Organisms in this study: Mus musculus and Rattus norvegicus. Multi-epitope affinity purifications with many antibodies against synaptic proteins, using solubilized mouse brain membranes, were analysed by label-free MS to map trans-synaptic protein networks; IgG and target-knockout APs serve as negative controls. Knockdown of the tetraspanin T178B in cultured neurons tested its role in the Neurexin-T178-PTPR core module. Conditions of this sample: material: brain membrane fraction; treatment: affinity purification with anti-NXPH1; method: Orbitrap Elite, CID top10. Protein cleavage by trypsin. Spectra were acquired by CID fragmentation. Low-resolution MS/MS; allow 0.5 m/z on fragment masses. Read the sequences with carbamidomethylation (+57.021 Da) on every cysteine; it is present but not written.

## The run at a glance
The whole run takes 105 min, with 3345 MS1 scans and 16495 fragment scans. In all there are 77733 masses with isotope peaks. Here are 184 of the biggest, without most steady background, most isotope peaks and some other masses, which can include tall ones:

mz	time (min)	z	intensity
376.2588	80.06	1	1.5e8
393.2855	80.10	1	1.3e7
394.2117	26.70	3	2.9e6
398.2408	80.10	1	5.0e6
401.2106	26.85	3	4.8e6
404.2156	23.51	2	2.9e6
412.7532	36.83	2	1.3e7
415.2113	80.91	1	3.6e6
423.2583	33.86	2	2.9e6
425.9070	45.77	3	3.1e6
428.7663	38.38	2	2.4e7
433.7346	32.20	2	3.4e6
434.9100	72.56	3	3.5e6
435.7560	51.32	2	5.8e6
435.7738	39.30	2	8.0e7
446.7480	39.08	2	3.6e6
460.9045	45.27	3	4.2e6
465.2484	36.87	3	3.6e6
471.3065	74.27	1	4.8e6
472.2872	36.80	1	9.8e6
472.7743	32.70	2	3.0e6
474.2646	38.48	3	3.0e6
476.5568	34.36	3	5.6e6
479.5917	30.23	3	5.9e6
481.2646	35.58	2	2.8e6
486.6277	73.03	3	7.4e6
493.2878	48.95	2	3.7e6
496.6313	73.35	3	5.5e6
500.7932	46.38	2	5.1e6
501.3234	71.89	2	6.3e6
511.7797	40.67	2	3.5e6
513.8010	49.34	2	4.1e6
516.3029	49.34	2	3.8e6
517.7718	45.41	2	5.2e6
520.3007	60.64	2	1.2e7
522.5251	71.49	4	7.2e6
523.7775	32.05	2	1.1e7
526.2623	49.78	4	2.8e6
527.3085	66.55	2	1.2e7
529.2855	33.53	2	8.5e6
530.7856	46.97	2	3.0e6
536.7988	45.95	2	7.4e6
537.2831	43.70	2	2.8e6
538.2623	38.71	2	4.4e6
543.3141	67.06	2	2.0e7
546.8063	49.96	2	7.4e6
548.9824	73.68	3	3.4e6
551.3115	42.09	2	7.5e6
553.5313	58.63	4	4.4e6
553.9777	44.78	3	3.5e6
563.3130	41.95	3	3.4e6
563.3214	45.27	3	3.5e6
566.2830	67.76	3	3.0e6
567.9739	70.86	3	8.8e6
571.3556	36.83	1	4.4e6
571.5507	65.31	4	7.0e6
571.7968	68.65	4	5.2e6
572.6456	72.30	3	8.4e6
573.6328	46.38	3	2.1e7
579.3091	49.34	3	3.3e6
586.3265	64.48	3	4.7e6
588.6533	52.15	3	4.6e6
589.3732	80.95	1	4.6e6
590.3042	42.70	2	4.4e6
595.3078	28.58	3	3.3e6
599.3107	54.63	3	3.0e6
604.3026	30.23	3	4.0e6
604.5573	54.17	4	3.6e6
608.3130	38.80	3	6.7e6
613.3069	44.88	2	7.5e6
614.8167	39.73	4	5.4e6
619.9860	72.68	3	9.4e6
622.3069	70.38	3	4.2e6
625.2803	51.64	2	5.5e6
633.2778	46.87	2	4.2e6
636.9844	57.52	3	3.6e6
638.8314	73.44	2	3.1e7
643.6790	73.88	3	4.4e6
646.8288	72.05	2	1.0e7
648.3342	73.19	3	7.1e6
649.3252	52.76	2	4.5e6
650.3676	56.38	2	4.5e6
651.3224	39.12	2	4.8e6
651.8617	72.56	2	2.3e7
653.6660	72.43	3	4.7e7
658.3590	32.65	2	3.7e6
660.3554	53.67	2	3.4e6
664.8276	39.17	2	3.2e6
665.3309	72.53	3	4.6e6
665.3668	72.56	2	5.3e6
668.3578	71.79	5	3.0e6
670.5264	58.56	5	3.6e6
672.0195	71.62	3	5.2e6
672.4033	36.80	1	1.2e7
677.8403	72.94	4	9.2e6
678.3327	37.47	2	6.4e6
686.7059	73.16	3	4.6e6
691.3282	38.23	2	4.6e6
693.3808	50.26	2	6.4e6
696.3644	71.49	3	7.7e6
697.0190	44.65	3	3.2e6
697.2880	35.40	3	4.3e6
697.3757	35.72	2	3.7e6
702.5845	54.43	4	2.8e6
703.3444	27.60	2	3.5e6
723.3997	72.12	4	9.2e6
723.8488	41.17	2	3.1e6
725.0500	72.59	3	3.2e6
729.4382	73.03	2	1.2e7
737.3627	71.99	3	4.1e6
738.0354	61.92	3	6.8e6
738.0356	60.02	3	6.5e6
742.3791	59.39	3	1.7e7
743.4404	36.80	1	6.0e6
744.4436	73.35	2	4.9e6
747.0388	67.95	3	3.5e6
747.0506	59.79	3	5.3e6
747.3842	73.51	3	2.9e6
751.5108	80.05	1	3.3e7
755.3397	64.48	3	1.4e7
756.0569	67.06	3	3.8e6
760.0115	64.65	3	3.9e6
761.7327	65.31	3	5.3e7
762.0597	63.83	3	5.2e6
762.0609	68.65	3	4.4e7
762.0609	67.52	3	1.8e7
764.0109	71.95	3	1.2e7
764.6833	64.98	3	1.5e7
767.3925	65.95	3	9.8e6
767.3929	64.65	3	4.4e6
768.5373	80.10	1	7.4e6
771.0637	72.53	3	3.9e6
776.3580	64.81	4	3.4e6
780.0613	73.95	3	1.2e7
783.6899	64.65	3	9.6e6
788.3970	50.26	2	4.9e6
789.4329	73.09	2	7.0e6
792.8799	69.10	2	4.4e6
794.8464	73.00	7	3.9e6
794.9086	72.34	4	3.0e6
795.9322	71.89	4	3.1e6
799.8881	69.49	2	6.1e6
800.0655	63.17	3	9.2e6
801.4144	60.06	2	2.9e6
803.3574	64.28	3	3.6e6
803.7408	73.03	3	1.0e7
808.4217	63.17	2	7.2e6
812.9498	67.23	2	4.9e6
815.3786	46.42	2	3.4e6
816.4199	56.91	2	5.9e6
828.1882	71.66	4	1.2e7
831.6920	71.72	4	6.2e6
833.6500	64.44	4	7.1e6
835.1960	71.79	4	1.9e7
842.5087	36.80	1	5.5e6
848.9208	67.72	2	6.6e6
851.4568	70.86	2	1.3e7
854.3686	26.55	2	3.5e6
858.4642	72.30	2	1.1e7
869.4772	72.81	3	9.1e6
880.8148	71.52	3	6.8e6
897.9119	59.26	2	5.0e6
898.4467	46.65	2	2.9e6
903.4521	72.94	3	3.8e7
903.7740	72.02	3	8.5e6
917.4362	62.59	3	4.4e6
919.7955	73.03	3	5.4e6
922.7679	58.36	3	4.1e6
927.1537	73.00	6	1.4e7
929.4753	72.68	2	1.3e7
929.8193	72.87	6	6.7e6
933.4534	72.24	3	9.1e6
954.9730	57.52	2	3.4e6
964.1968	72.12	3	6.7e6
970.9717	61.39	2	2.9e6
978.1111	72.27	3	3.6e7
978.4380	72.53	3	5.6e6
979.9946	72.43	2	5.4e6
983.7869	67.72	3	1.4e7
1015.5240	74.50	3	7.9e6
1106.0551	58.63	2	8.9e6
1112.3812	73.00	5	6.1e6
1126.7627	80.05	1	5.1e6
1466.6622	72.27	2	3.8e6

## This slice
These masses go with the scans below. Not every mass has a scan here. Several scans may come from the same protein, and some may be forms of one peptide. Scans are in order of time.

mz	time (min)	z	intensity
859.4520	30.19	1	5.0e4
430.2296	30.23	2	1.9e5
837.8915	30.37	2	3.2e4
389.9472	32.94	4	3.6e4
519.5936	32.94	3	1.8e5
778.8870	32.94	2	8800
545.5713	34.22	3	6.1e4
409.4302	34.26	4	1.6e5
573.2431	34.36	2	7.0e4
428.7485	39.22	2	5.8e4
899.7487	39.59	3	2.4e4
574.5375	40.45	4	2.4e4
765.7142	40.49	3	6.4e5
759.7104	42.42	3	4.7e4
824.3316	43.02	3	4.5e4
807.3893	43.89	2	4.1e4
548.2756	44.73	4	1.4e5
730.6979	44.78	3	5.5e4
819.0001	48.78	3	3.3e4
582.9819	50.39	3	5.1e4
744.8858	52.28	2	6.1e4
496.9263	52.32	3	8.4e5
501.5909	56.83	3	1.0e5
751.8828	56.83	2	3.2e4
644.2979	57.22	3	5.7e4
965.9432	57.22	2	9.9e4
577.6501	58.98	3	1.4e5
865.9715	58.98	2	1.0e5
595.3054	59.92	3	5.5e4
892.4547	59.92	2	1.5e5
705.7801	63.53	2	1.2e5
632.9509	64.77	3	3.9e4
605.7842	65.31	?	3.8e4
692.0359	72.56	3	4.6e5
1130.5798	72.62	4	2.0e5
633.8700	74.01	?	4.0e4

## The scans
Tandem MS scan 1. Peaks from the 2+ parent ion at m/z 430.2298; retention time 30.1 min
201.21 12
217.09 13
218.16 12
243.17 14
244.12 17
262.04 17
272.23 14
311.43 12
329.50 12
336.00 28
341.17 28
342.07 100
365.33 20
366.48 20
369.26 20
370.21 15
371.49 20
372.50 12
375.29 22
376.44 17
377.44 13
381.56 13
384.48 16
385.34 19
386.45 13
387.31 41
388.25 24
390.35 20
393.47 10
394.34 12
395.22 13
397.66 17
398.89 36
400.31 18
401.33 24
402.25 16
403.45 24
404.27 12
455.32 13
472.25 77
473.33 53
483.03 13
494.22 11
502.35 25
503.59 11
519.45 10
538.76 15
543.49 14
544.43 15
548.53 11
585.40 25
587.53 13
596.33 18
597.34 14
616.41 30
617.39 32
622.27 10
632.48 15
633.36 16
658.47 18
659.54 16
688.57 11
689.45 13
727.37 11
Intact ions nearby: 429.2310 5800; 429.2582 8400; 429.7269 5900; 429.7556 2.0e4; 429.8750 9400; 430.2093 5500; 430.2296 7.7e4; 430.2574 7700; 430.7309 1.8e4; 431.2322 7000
Plausible peptides:
  ELDNLQK: 90%
Protein: Leucine-rich repeat-containing protein 40 (Lrrc40, Q9CRC8)
Interpreted peaks:
- b2, 243.17
- y3, 388.25
- b4, 472.25
- y4, 502.35
- b5, 585.40
- y5, 617.39

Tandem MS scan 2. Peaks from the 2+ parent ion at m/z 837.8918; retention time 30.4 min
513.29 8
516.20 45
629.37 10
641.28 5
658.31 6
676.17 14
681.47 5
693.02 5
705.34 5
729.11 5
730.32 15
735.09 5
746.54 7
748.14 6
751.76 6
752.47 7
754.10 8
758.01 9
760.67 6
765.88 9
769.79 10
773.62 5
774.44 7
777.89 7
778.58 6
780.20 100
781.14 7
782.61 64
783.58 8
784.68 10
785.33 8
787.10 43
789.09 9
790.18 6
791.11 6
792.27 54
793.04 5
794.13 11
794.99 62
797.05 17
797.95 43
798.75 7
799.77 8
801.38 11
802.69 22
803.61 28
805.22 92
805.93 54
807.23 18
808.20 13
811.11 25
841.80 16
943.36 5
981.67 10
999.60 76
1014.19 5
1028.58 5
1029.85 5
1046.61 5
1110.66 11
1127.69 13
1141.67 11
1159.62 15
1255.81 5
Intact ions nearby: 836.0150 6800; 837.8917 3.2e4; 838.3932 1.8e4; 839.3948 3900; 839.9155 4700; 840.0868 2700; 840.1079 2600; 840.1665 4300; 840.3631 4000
Plausible peptides:
  SCTAQQPATTLPEDR: 99%
Protein: Protein piccolo (Pclo, Q9QYX7)
Interpreted peaks:
- y4, 516.20
- y5, 629.37
- b6-H2O, 658.31
- b6, 676.17
- y6, 730.32
- y9, 999.60
- b10-H2O, 1028.58
- b10, 1046.61
- y10, 1127.69
- b11-H2O, 1141.67
- b11, 1159.62
- y11, 1255.81

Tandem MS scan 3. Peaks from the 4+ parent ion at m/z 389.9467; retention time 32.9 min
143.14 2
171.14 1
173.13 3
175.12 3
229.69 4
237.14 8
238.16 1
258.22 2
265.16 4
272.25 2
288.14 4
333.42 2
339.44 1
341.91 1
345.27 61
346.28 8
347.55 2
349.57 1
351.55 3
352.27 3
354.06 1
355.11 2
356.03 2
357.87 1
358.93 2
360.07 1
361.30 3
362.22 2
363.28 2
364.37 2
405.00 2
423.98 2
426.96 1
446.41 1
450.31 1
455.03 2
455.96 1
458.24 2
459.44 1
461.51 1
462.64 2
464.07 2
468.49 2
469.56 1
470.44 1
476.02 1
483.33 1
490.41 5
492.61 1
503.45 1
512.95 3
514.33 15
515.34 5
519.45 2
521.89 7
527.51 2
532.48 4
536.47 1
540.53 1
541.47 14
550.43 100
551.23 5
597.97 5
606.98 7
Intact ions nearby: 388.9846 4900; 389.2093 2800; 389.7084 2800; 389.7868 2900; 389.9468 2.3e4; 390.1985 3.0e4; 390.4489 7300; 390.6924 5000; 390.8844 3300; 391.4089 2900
Plausible peptides:
  DSKDHTVSGN(deam)GLGIR: 90%
Protein: Protein piccolo (Pclo, Q9QYX7)
Interpreted peaks:
- y2, 288.14
- y3, 345.27
- y4, 458.24
- b10^2+, 521.89
- b11-H2O^2+, 541.47
- b11^2+, 550.43
- b12^2+, 606.98

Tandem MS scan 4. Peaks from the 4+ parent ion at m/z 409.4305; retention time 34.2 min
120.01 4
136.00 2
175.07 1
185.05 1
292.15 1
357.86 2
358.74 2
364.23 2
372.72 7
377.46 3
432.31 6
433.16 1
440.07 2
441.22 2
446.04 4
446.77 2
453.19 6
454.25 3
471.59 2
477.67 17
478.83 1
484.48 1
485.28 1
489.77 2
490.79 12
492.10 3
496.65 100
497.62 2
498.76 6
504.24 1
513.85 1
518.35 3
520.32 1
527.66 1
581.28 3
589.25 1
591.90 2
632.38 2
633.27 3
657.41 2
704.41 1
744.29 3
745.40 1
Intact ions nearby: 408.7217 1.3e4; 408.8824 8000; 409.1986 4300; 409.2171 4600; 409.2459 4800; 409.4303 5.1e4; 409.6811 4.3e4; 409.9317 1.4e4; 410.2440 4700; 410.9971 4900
Plausible peptides:
  FGYRDDHYQYDR: 99%
Protein: Protein piccolo (Pclo, Q9QYX7)
Interpreted peaks:
- y5^2+, 372.72
- y6-H2O^2+, 432.31
- b7^2+, 446.04
- y3, 453.19
- y10^3+, 477.67
- y11^3+, 496.65
- y7^2+, 498.76
- y4, 581.28

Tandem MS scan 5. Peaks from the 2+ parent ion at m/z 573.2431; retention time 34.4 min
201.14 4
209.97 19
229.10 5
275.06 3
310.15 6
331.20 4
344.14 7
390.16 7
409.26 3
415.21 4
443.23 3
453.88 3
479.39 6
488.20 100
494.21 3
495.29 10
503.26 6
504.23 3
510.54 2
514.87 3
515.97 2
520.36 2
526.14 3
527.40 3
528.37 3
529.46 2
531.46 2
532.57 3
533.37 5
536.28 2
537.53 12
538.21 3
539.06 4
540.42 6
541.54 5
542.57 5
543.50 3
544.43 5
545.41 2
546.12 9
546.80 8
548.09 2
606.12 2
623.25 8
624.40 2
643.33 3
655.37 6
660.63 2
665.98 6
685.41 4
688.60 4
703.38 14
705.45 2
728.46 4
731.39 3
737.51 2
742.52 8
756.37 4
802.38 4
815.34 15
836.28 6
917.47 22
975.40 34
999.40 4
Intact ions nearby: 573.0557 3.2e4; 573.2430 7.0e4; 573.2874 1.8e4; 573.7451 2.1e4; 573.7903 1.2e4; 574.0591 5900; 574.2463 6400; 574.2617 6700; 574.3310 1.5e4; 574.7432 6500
Plausible peptides:
  AVCCDMVYK: 99%
Protein: Protein piccolo (Pclo, Q9QYX7)
Interpreted peaks:
- y2, 310.15
- b3, 331.20
- y3, 409.26
- y7^2+, 488.20
- y8^2+, 537.53
- b5, 606.12
- y5, 655.37
- y6, 815.34
- b7, 836.28
- y7, 975.40
- b8, 999.40

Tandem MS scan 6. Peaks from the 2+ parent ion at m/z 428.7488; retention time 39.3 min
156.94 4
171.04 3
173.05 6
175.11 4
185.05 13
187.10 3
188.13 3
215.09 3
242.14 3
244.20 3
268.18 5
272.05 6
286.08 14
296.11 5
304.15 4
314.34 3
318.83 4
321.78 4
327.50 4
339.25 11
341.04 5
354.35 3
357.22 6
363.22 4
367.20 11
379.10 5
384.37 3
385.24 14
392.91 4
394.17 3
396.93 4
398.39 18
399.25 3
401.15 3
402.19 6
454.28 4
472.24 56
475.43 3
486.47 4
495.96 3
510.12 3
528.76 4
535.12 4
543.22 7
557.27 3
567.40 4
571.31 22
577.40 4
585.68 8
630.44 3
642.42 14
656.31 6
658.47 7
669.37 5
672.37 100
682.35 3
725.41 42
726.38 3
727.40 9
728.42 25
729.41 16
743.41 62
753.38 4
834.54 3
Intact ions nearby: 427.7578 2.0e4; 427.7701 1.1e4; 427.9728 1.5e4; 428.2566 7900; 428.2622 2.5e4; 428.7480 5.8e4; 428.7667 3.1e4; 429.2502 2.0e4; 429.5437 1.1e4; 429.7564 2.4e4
Plausible peptides:
  LGAETLPR: 80%
  VKEDLPR: 5%
Different peptides fit this precursor.
Protein: Cardiotrophin-like cytokine factor 1 (Clcf1, Q9QZM3), if the peptide is right
Interpreted peaks (best match):
- b2, 171.04
- y1, 175.11
- b3, 242.14
- y3-H2O, 367.20
- y3, 385.24
- b5-H2O, 454.28
- b5, 472.24
- b6-H2O, 567.40
- y6-NH3, 669.37
- b7, 682.35
- y7-H2O, 725.41
- y7, 743.41

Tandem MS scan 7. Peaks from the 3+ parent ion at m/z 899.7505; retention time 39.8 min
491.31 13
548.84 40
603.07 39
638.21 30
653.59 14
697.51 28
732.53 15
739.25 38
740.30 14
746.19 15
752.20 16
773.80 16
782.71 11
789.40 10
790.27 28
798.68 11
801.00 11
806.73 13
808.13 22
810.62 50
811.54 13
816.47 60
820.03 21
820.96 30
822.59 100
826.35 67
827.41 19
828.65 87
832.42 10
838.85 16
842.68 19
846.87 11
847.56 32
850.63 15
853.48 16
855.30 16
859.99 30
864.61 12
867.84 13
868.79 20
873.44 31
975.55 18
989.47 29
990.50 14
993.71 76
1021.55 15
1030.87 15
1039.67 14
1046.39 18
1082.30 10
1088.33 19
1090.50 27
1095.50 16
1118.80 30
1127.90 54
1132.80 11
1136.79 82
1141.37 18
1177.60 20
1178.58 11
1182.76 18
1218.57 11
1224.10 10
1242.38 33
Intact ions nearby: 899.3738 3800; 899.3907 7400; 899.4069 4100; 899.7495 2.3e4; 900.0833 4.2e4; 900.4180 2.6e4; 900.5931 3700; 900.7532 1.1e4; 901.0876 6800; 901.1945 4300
Plausible peptides:
  TLPNPPPEEASTGTQSTYSTM(ox)GTASR: 99%
Protein: Protein piccolo (Pclo, Q9QYX7)
Interpreted peaks:
- y5, 491.31
- y6, 638.21
- y14^2+, 732.53
- y7, 739.25
- y7 iso1, 740.30
- y15^2+, 782.71
- y8, 826.35
- y8 iso1, 827.41
- b9, 975.55
- y9, 989.47
- y9 iso1, 990.50
- y20^2+, 1039.67
- b10, 1046.39
- y21^2+, 1088.33
- y10, 1090.50
- b22^2+, 1132.80
- y22^2+, 1136.79
- y11, 1177.60
- y11 iso1, 1178.58
- b24^2+, 1218.57
- y24^2+, 1242.38

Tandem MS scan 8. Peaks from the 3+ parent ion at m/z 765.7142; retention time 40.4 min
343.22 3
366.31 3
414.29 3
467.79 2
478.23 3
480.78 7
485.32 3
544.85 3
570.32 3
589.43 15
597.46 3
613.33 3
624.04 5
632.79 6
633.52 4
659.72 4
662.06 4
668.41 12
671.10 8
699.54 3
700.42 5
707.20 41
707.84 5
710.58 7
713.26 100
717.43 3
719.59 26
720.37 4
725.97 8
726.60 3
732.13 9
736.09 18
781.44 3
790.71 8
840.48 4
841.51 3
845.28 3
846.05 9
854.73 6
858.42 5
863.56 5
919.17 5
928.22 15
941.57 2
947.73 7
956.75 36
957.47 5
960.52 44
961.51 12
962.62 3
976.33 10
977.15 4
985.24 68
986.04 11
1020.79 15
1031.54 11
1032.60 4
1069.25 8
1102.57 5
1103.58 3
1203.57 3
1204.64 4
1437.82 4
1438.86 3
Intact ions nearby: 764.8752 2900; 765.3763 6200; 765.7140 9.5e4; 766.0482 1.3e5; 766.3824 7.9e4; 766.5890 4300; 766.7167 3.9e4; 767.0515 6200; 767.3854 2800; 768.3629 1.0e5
Plausible peptides:
  TGPAGGFQAAPHTAAPYSQAAPAR: 99%
Protein: Rabphilin-3A (Rph3a, P47708)
Interpreted peaks:
- y3, 343.22
- y4, 414.29
- y9^2+, 480.78
- y5, 485.32
- b13^2+, 597.46
- y6, 613.33
- b14^2+, 632.79
- b15^2+, 668.41
- y13^2+, 671.10
- y7, 700.42
- y22-H2O^3+, 707.20
- y22^3+, 713.26
- y14^2+, 719.59
- y23^3+, 732.13
- b10-H2O, 840.48
- y17^2+, 854.73
- b10, 858.42
- y8, 863.56
- y18^2+, 928.22
- b20^2+, 941.57
- y19^2+, 956.75
- y9, 960.52
- y9 iso1, 961.51
- y20^2+, 985.24
- y21^2+, 1020.79
- y10, 1031.54
- y10 iso1, 1032.60
- y22^2+, 1069.25
- y11, 1102.57
- y11 iso1, 1103.58
- y12, 1203.57
- y14, 1437.82
- y14 iso1, 1438.86

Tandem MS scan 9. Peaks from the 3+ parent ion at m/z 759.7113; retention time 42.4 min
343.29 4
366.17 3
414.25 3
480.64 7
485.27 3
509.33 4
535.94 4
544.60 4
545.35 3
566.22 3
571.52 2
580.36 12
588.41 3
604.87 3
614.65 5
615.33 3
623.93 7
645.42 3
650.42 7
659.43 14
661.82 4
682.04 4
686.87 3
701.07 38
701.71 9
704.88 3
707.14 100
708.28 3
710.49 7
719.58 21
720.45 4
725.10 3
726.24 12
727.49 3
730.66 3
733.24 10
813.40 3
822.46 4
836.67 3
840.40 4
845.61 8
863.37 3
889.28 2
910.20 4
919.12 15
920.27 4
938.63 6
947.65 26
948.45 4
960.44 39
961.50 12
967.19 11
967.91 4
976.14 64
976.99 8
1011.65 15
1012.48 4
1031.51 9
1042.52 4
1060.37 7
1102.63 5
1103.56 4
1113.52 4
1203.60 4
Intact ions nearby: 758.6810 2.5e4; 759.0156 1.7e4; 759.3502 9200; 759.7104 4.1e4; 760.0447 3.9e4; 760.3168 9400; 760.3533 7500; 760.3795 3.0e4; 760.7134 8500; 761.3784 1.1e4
Plausible peptides: unknown

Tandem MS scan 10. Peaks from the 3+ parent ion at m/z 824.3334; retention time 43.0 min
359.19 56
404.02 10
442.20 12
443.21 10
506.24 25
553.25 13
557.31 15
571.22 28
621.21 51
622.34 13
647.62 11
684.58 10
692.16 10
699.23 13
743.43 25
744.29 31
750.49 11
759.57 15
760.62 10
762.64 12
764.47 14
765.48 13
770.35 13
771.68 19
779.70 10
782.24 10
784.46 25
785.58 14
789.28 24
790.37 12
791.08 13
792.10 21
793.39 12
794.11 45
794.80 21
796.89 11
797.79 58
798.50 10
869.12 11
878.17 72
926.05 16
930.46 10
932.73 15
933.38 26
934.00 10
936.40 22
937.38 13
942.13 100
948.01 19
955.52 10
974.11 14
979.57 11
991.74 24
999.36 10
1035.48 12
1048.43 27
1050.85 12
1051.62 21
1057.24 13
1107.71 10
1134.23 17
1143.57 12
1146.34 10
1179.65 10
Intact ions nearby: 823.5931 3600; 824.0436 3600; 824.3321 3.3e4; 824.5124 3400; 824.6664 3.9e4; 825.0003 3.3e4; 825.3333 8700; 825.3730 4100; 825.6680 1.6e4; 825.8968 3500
Plausible peptides:
  SVDTSVQTDDEDQDEWDM(ox)PSR: 99%
Protein: Protein piccolo (Pclo, Q9QYX7)
Interpreted peaks:
- y3, 359.19
- y4, 506.24
- b6-H2O, 571.22
- y5, 621.21
- y5 iso1, 622.34
- y6-H2O, 789.28
- y6-H2O iso1, 790.37
- y14^2+, 878.17
- b16^2+, 926.05
- b9, 933.38
- y7, 936.40
- y7 iso1, 937.38
- y15^2+, 942.13
- b10, 1048.43

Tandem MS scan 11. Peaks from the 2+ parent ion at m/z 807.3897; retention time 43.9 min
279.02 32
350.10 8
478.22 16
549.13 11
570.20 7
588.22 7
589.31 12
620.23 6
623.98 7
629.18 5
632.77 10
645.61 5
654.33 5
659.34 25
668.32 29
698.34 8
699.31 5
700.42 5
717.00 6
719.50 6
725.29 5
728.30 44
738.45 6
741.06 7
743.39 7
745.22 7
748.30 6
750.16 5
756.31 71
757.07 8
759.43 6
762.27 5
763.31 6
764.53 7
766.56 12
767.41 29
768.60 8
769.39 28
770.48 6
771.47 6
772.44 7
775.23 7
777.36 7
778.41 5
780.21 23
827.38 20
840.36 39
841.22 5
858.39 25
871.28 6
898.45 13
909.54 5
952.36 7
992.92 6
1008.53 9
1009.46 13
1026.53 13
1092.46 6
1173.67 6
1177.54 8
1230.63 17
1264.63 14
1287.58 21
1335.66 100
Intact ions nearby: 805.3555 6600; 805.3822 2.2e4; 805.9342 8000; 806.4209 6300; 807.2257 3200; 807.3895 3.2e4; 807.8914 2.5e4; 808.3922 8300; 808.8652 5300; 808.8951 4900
Relative to scan 8, this peptide measures about 681.36 Da lighter. The peaks in common include that scan's b10, b14^2+ and b15^2+. Moved by the same mass, divided by the ion's charge: that scan's y9 to 279.02 (y2 here), y10 to 350.10 (y3 here), y14 to 756.31 (y7 here), y22^2+ to 728.30 (y15^2+ here).
Plausible peptides:
  TGPAGGFQAAPHTAAPY: 99%
Protein: Rabphilin-3A (Rph3a, P47708)
Interpreted peaks:
- y2, 279.02
- y3, 350.10
- b7-H2O, 570.20
- b7, 588.22
- b14^2+, 632.77
- y6, 659.34
- b15^2+, 668.32
- b8-H2O, 698.34
- y15^2+, 728.30
- y7-H2O, 738.45
- y7, 756.31
- a9, 759.43
- b9-H2O, 769.39
- y8, 827.38
- b10-H2O, 840.36
- b10-H2O iso1, 841.22
- b10, 858.39
- y9, 898.45
- y10-H2O, 1008.53
- y10-NH3, 1009.46
- y10, 1026.53
- b12, 1092.46
- y11, 1173.67
- y12, 1230.63
- b14, 1264.63
- y13, 1287.58
- b15, 1335.66

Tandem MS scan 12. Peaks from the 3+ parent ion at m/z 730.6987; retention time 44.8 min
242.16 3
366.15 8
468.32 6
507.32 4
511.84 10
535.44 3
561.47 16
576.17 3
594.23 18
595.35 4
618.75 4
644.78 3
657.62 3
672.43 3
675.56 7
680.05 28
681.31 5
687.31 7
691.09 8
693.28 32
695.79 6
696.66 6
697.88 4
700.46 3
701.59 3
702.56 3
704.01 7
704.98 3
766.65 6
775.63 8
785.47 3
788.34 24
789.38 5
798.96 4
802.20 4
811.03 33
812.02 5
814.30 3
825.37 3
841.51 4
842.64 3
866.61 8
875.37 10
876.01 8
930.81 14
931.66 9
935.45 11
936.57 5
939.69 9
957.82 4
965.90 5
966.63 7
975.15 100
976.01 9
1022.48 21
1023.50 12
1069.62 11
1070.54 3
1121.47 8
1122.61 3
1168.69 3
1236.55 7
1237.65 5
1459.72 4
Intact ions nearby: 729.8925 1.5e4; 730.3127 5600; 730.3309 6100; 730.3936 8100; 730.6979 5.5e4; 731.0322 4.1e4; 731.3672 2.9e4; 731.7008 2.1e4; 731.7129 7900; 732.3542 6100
Plausible peptides:
  LKAQEAEALDVSFGHSSSSAR: 99%
Protein: Protein piccolo (Pclo, Q9QYX7)
Interpreted peaks:
- b2, 242.16
- y7^2+, 366.15
- y5, 507.32
- y10^2+, 511.84
- y11^2+, 561.47
- y6, 594.23
- y6 iso1, 595.35
- y12^2+, 618.75
- y13^2+, 675.56
- y20^3+, 693.28
- y15^2+, 775.63
- y8, 788.34
- y8 iso1, 789.38
- b15^2+, 798.96
- y16^2+, 811.03
- b8, 841.51
- y17-H2O^2+, 866.61
- y17^2+, 875.37
- y9, 935.45
- y18^2+, 939.69
- y19-H2O^2+, 965.90
- y19^2+, 975.15
- y10, 1022.48
- y10 iso1, 1023.50
- b10, 1069.62
- b10 iso1, 1070.54
- y11, 1121.47
- y11 iso1, 1122.61
- b11, 1168.69
- y12, 1236.55
- b14, 1459.72

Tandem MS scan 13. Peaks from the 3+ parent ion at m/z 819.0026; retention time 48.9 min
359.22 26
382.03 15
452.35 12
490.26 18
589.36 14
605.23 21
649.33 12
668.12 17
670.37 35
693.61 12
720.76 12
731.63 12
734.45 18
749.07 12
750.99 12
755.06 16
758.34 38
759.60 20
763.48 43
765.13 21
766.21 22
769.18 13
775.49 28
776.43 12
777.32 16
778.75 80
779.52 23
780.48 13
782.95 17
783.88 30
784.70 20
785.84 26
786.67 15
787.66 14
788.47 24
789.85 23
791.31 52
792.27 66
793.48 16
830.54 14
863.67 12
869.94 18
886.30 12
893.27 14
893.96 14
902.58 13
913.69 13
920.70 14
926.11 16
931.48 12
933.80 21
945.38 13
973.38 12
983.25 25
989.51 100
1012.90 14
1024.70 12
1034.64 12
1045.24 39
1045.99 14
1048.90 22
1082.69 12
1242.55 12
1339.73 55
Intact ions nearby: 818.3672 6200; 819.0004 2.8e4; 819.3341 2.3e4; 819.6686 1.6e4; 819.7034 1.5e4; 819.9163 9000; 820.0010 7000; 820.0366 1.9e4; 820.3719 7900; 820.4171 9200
Relative to scan 10, this peptide measures about 15.99 Da lighter. The peaks in common include that scan's b16^2+ and y3. Shifted by that mass, divided by the ion's charge: scan 10's y5 to 605.23, y14^2+ to 869.94, y15^2+ to 933.80.
Plausible peptides:
  SVDTSVQTDDEDQDEWDMPSR: 90%
Protein: Protein piccolo (Pclo, Q9QYX7)
Interpreted peaks:
- y3, 359.22
- y4 or b5, 490.26
- b6 or b11^2+, 589.36
- y5, 605.23
- y6, 791.31
- y14^2+, 869.94
- b16^2+, 926.11
- y15^2+, 933.80
- b17^2+ or y16^2+, 983.25
- b18^2+, 1048.90

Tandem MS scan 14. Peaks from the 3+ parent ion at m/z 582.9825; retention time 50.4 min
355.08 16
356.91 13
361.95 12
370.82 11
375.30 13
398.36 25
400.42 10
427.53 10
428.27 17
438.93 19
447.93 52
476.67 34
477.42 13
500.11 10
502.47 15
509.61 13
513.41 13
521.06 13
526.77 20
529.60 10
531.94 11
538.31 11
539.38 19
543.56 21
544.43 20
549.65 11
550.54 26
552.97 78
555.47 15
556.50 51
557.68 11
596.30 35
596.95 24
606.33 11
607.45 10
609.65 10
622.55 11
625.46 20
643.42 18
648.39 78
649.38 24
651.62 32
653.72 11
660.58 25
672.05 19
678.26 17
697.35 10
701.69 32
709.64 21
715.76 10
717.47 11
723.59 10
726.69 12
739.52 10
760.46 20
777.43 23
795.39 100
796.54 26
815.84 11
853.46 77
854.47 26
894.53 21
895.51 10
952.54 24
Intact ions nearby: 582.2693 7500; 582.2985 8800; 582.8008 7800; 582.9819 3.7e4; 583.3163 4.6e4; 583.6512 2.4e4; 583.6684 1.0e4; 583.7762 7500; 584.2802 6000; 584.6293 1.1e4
Plausible peptides:
  VSLQQSPLVM(ox)SSVVEK: 90%
Protein: Protein piccolo (Pclo, Q9QYX7)
Interpreted peaks:
- y3, 375.30
- b8^2+, 427.53
- b4, 428.27
- y8^2+, 447.93
- b9^2+, 476.67
- b5-H2O, 538.31
- b10^2+, 550.54
- y10^2+, 552.97
- y11^2+, 596.30
- b6, 643.42
- y6, 648.39
- y6 iso1, 649.38
- y12^2+, 660.58
- y7-H2O, 777.43
- y7, 795.39
- y7 iso1, 796.54
- b8, 853.46
- b8 iso1, 854.47
- y8, 894.53
- y8 iso1, 895.51
- b9, 952.54

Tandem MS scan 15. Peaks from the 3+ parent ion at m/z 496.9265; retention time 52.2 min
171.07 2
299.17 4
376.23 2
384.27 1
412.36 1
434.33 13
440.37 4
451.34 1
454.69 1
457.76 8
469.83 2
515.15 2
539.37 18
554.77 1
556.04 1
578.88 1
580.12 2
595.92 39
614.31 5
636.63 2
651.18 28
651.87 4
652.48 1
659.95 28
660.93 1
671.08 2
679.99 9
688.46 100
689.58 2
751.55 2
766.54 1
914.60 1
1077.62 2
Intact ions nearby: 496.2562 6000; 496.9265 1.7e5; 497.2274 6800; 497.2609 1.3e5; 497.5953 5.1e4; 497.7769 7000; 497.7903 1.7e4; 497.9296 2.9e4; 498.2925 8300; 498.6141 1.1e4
Plausible peptides:
  IGQLYYHYYLR: 99%
Protein: Protein SCAI (Scai, Q8C8N2)
Interpreted peaks:
- b2, 171.07
- b3, 299.17
- y5^2+, 376.23
- y3-NH3, 434.33
- y9^3+, 440.37
- y6^2+, 457.76
- y7^2+, 539.37
- y8^2+, 595.92
- y4, 614.31
- y9-H2O^2+ or y9-NH3^2+, 651.18
- y9^2+, 659.95
- y10-NH3^2+, 679.99
- y10^2+, 688.46
- y7, 1077.62

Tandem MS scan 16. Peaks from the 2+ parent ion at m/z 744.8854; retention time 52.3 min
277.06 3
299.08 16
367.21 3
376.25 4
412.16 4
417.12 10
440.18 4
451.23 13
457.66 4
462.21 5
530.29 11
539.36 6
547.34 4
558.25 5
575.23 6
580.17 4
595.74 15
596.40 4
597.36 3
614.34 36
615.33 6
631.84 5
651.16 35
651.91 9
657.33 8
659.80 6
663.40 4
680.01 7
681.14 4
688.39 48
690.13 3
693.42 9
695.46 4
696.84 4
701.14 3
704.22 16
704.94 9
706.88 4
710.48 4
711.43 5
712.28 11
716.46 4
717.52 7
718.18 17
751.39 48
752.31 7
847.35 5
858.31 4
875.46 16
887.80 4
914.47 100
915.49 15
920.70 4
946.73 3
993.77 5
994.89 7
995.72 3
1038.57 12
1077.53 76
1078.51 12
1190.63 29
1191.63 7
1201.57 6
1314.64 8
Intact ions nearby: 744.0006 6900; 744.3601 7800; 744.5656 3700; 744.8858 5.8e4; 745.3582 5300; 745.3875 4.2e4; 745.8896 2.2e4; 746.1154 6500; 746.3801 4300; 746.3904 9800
The same neutral mass as scan 15, in a different charge state and at about the same time. Recurring here: scan 15's b3, y4, y5^2+, y7, y7^2+, y8^2+, y9^2+ and y10^2+.
Plausible peptides:
  IGQLYYHYYLR: 99%
Protein: Protein SCAI (Scai, Q8C8N2)
Interpreted peaks:
- b3, 299.08
- y5^2+, 376.25
- b4, 412.16
- y3, 451.23
- y7^2+, 539.36
- a5, 547.34
- b5-NH3, 558.25
- b5, 575.23
- y8^2+, 595.74
- y4, 614.34
- y4 iso1, 615.33
- y9^2+, 659.80
- y10^2+, 688.39
- a6, 710.48
- y5, 751.39
- y5 iso1, 752.31
- b7, 875.46
- y6, 914.47
- y6 iso1, 915.49
- b8, 1038.57
- y7, 1077.53
- y7 iso1, 1078.51
- y8, 1190.63
- y8 iso1, 1191.63
- b9, 1201.57
- b10, 1314.64

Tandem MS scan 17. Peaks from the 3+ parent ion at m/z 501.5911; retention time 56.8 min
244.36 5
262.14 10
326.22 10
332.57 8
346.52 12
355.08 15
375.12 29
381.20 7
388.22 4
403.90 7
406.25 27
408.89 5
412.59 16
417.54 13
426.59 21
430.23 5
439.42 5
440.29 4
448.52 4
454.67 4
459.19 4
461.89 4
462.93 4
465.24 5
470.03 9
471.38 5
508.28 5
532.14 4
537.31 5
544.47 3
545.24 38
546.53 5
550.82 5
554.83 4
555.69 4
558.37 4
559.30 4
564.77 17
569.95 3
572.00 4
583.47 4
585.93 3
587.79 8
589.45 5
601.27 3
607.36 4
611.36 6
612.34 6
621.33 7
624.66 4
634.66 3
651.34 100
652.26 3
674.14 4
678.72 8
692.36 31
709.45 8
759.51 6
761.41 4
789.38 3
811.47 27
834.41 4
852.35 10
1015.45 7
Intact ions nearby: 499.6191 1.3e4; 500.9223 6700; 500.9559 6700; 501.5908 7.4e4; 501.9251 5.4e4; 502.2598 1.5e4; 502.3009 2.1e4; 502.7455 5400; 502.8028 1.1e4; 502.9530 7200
Plausible peptides:
  KTVTDFCYLLDK: 99%
Protein: Protein SCAI (Scai, Q8C8N2)
Interpreted peaks:
- y2, 262.14
- y5^2+, 326.22
- b6^2+, 346.52
- y3, 375.12
- y6^2+, 406.25
- b7^2+, 426.59
- b4, 430.23
- b8^2+, 508.28
- y8^2+, 537.31
- b5, 545.24
- b9^2+, 564.77
- y9^2+, 587.79
- b10^2+, 621.33
- y5, 651.34
- y5 iso1, 652.26
- b6, 692.36
- y6, 811.47
- b7-H2O, 834.41
- b7, 852.35
- b8, 1015.45

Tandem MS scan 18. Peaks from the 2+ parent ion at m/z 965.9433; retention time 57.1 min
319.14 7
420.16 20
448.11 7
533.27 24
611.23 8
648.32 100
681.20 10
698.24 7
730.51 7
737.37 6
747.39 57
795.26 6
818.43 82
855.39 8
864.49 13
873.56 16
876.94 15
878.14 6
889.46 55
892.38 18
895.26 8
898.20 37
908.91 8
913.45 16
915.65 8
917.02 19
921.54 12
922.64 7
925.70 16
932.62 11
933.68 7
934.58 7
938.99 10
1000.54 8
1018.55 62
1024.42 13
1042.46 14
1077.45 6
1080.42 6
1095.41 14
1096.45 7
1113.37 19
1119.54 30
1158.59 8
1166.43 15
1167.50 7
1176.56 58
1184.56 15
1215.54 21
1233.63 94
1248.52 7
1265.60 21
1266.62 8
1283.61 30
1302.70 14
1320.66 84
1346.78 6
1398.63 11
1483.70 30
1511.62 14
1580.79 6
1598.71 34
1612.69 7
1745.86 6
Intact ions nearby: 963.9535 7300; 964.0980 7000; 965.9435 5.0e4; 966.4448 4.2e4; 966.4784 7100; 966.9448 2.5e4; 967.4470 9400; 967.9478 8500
Plausible peptides:
  NAFDYSGGTEAAVDLTSGR: 99%
Protein: Protein piccolo (Pclo, Q9QYX7)
Interpreted peaks:
- y3, 319.14
- y4, 420.16
- b4, 448.11
- y5, 533.27
- b5, 611.23
- y6, 648.32
- b6-NH3, 681.20
- b6, 698.24
- b7-H2O, 737.37
- y7, 747.39
- b8-NH3, 795.26
- y8, 818.43
- y17-H2O^2+, 864.49
- y17^2+, 873.56
- y9, 889.46
- b9-H2O, 895.26
- y18^2+, 908.91
- b9, 913.45
- y10-H2O, 1000.54
- y10, 1018.55
- b10-H2O, 1024.42
- b10, 1042.46
- b11-H2O, 1095.41
- b11, 1113.37
- y11, 1119.54
- y12-H2O, 1158.59
- b12-H2O, 1166.43
- y12, 1176.56
- b12, 1184.56
- y13-H2O, 1215.54
- y13, 1233.63
- b13-H2O, 1265.60
- b13-H2O iso1, 1266.62
- b13, 1283.61
- y14-H2O, 1302.70
- y14, 1320.66
- b14, 1398.63
- y15, 1483.70
- b15, 1511.62
- y16-H2O, 1580.79
- y16, 1598.71
- b16, 1612.69
- y17, 1745.86

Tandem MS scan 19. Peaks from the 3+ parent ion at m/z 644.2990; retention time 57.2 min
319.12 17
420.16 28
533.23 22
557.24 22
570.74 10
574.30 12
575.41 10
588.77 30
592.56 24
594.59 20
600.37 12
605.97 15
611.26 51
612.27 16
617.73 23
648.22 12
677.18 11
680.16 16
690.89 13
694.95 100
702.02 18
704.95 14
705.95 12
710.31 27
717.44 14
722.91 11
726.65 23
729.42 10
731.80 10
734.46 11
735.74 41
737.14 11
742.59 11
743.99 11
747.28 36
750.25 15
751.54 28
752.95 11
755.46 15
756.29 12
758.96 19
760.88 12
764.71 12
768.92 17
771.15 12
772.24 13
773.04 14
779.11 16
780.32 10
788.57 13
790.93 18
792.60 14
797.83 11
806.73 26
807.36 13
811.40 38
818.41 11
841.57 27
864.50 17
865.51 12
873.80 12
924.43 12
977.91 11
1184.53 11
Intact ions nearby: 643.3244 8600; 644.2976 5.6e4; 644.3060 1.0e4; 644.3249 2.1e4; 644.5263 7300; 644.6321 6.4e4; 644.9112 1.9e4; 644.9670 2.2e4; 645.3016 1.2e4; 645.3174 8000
The same neutral mass as scan 18, in a different charge state and at about the same time. Recurring here: that scan's b5, y3, y4, y5, y6, y7 and y8.
Plausible peptides:
  NAFDYSGGTEAAVDLTSGR: 99%
Protein: Protein piccolo (Pclo, Q9QYX7)
Interpreted peaks:
- y3, 319.12
- y4, 420.16
- y5, 533.23
- b11^2+, 557.24
- y12^2+, 588.77
- b5, 611.26
- b5 iso1, 612.27
- y13^2+, 617.73
- y6, 648.22
- b14-H2O^2+, 690.89
- y15^2+, 742.59
- y7, 747.28
- b16^2+, 806.73
- y8, 818.41

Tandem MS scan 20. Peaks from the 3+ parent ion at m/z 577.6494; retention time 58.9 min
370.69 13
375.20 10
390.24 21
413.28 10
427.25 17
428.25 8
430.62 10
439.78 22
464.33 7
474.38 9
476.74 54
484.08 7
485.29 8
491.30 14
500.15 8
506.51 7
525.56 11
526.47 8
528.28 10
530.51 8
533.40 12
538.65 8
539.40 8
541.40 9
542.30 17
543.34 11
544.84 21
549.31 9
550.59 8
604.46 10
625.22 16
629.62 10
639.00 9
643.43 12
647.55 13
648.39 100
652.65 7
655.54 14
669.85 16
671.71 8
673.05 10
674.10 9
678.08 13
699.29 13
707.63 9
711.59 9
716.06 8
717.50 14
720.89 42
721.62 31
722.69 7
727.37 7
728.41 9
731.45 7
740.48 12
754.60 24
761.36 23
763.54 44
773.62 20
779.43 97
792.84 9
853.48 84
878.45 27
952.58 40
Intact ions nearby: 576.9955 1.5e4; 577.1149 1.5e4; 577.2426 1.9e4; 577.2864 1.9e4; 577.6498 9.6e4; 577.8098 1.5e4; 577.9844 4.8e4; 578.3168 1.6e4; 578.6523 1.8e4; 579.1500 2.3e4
Against scan 14, the neutral mass is about 16.00 Da lighter. Recurring here: that scan's b8, b8^2+, b9, b9^2+, y3 and y6. Moved by the same mass, divided by the ion's charge: scan 14's b10^2+ to 542.30, y7 to 779.43, y8 to 878.45, y8^2+ to 439.78, y10^2+ to 544.84.
Plausible peptides:
  VSLQQSPLVMSSVVEK: 99%
Protein: Protein piccolo (Pclo, Q9QYX7)
Interpreted peaks:
- y3, 375.20
- y7^2+, 390.24
- b8^2+, 427.25
- y8^2+, 439.78
- y4, 474.38
- b9^2+, 476.74
- b10^2+, 542.30
- y10^2+, 544.84
- b12^2+, 629.62
- b6 or y12-H2O^2+, 643.43
- y6, 648.39
- y12^2+, 652.65
- b14^2+, 728.41
- b7, 740.48
- y7, 779.43
- b8, 853.48
- y8, 878.45
- b9, 952.58

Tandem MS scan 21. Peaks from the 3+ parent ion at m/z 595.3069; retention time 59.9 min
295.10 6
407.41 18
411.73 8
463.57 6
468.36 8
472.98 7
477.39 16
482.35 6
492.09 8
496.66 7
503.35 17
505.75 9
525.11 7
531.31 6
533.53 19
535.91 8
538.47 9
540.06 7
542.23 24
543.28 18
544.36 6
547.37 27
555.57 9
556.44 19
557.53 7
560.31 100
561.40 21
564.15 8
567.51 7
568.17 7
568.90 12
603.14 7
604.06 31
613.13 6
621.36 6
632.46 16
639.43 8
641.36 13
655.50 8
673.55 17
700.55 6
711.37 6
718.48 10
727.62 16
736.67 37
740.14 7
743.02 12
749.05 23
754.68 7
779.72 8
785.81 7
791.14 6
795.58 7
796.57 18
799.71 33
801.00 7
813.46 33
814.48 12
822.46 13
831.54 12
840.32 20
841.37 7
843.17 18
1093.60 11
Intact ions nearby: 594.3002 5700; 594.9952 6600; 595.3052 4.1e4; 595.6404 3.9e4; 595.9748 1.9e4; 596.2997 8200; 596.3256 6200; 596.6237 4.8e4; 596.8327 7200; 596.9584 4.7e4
Plausible peptides:
  FM(ox)GSSLGSGLGTLGNTIR: 90%
Protein: Protein piccolo (Pclo, Q9QYX7)
Interpreted peaks:
- b2, 295.10
- b9-H2O^2+, 411.73
- b10-H2O^2+, 468.36
- y9^2+, 472.98
- b10^2+, 477.39
- y4, 503.35
- b11^2+, 505.75
- b12-H2O^2+, 547.37
- b12^2+, 556.44
- y5, 560.31
- y5 iso1, 561.40
- b13-H2O^2+, 604.06
- b13^2+, 613.13
- b14-H2O^2+, 632.46
- b6, 639.43
- b14^2+, 641.36
- y6-H2O, 655.50
- y6 or y14^2+, 673.55
- y16-H2O^2+, 736.67
- b16^2+, 749.05
- b17-H2O^2+, 796.57
- y8-H2O, 813.46
- y8-H2O iso1, 814.48
- y8, 831.54
- b9, 840.32
- b9 iso1, 841.37

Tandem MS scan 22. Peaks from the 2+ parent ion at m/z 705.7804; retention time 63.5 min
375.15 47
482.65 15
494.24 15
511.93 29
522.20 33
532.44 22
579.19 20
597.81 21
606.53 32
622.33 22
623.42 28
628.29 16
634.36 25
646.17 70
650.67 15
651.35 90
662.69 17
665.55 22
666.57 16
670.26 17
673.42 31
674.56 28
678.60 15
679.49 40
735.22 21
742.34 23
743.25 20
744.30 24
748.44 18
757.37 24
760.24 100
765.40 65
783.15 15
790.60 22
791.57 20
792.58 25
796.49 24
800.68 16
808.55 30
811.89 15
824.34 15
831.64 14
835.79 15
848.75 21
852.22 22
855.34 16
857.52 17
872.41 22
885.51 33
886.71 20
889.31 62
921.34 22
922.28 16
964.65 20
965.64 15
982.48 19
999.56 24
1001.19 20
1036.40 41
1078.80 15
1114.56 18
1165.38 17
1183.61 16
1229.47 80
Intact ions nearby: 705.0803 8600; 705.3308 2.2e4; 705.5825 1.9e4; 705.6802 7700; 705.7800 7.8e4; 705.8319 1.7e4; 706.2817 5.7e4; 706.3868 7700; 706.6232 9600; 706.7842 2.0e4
Plausible peptides:
  NIFFENSM(ox)DDY: 99%
Protein: Protein SCAI (Scai, Q8C8N2)
Interpreted peaks:
- b3, 375.15
- a4, 494.24
- b4, 522.20
- b5-NH3, 634.36
- y5, 646.17
- b5, 651.35
- y6, 760.24
- b6, 765.40
- y7, 889.31
- b8-NH3, 982.48
- b8, 999.56
- y8, 1036.40
- b9, 1114.56
- y9-H2O, 1165.38
- b10, 1229.47

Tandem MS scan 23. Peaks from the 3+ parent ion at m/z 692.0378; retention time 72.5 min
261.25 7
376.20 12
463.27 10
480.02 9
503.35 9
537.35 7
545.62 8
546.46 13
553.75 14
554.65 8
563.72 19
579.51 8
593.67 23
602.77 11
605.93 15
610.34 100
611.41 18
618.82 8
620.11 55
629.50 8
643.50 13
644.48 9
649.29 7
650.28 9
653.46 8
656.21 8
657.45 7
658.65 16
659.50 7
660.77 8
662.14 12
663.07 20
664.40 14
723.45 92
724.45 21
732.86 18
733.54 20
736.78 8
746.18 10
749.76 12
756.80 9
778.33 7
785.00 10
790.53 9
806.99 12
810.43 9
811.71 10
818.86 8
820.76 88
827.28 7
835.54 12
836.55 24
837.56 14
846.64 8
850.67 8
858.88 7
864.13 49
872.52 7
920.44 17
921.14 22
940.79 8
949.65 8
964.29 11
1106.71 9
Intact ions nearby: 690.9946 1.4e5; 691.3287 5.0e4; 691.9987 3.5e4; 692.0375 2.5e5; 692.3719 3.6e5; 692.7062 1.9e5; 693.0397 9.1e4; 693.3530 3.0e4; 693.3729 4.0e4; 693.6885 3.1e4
Plausible peptides:
  FSLSPAGHSLQILLFSN(deam)GGK: 95%
Protein: Protein piccolo (Pclo, Q9QYX7)
Interpreted peaks:
- y3, 261.25
- y4, 376.20
- y5, 463.27
- b11^2+, 563.72
- y6, 610.34
- y6 iso1, 611.41
- b12^2+, 620.11
- y7, 723.45
- y7 iso1, 724.45
- b14^2+, 732.86
- y14^2+, 736.78
- y16^2+, 820.76
- y8, 836.55
- y8 iso1, 837.56
- y17^2+, 864.13
- y18^2+, 920.44
- y9, 949.65
- y19^2+, 964.29

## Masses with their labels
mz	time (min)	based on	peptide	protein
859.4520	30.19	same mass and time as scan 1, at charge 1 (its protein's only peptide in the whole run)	ELDNLQK	Lrrc40 (rests on one peptide)
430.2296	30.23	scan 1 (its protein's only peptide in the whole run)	ELDNLQK	Lrrc40 (rests on one peptide)
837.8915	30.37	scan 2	SCTAQQPATTLPEDR	Pclo
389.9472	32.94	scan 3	DSKDHTVSGN(deam)GLGIR	Pclo
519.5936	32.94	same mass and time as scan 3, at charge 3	DSKDHTVSGN(deam)GLGIR	Pclo
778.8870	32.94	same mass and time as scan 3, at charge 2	DSKDHTVSGN(deam)GLGIR	Pclo
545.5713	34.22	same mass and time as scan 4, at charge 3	FGYRDDHYQYDR	Pclo
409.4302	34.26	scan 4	FGYRDDHYQYDR	Pclo
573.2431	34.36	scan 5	AVCCDMVYK	Pclo
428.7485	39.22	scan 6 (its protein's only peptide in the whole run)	LGAETLPR (uncertain)	Clcf1, if the peptide is right (rests on one peptide)
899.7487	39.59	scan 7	TLPNPPPEEASTGTQSTYSTM(ox)GTASR	Pclo
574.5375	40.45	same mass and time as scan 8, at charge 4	TGPAGGFQAAPHTAAPYSQAAPAR	Rph3a
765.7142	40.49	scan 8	TGPAGGFQAAPHTAAPYSQAAPAR	Rph3a
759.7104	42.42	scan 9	no label	-
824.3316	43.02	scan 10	SVDTSVQTDDEDQDEWDM(ox)PSR	Pclo
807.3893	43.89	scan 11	TGPAGGFQAAPHTAAPY	Rph3a
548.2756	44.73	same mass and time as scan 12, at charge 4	LKAQEAEALDVSFGHSSSSAR	Pclo
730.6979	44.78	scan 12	LKAQEAEALDVSFGHSSSSAR	Pclo
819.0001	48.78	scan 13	SVDTSVQTDDEDQDEWDMPSR	Pclo
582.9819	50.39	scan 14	VSLQQSPLVM(ox)SSVVEK	Pclo
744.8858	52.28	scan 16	IGQLYYHYYLR	Scai
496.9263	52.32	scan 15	IGQLYYHYYLR	Scai
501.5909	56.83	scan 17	KTVTDFCYLLDK	Scai
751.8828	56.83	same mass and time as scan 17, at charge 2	KTVTDFCYLLDK	Scai
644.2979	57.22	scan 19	NAFDYSGGTEAAVDLTSGR	Pclo
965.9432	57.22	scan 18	NAFDYSGGTEAAVDLTSGR	Pclo
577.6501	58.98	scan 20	VSLQQSPLVMSSVVEK	Pclo
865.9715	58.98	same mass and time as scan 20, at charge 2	VSLQQSPLVMSSVVEK	Pclo
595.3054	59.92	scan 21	FM(ox)GSSLGSGLGTLGNTIR	Pclo
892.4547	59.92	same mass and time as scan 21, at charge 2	FM(ox)GSSLGSGLGTLGNTIR	Pclo
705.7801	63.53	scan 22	NIFFENSM(ox)DDY	Scai
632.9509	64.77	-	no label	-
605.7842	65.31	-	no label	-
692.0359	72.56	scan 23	FSLSPAGHSLQILLFSN(deam)GGK	Pclo
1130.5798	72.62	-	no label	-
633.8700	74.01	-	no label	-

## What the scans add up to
- Scans 2, 3, 4, 5, 7, 10, 12, 13, 14, 18, 19, 20, 21 and 23: 11 peptides of Protein piccolo (Pclo, Q9QYX7). These scans cover residues 2867-2875, 2881-2907, 2940-2958, 3396-3416, 3651-3676, 4183-4200, 4244-4264, 4430-4444, 4559-4574 and 5012-5031 of its 5068 residues.
- Scans 8 and 11: 2 peptides of Rabphilin-3A (Rph3a, P47708). These scans cover residues 334-357 of its 681 residues.
- Scans 15, 16, 17 and 22: 3 peptides of Protein SCAI (Scai, Q8C8N2). These scans cover residues 57-68, 130-140 and 596-606 of its 606 residues.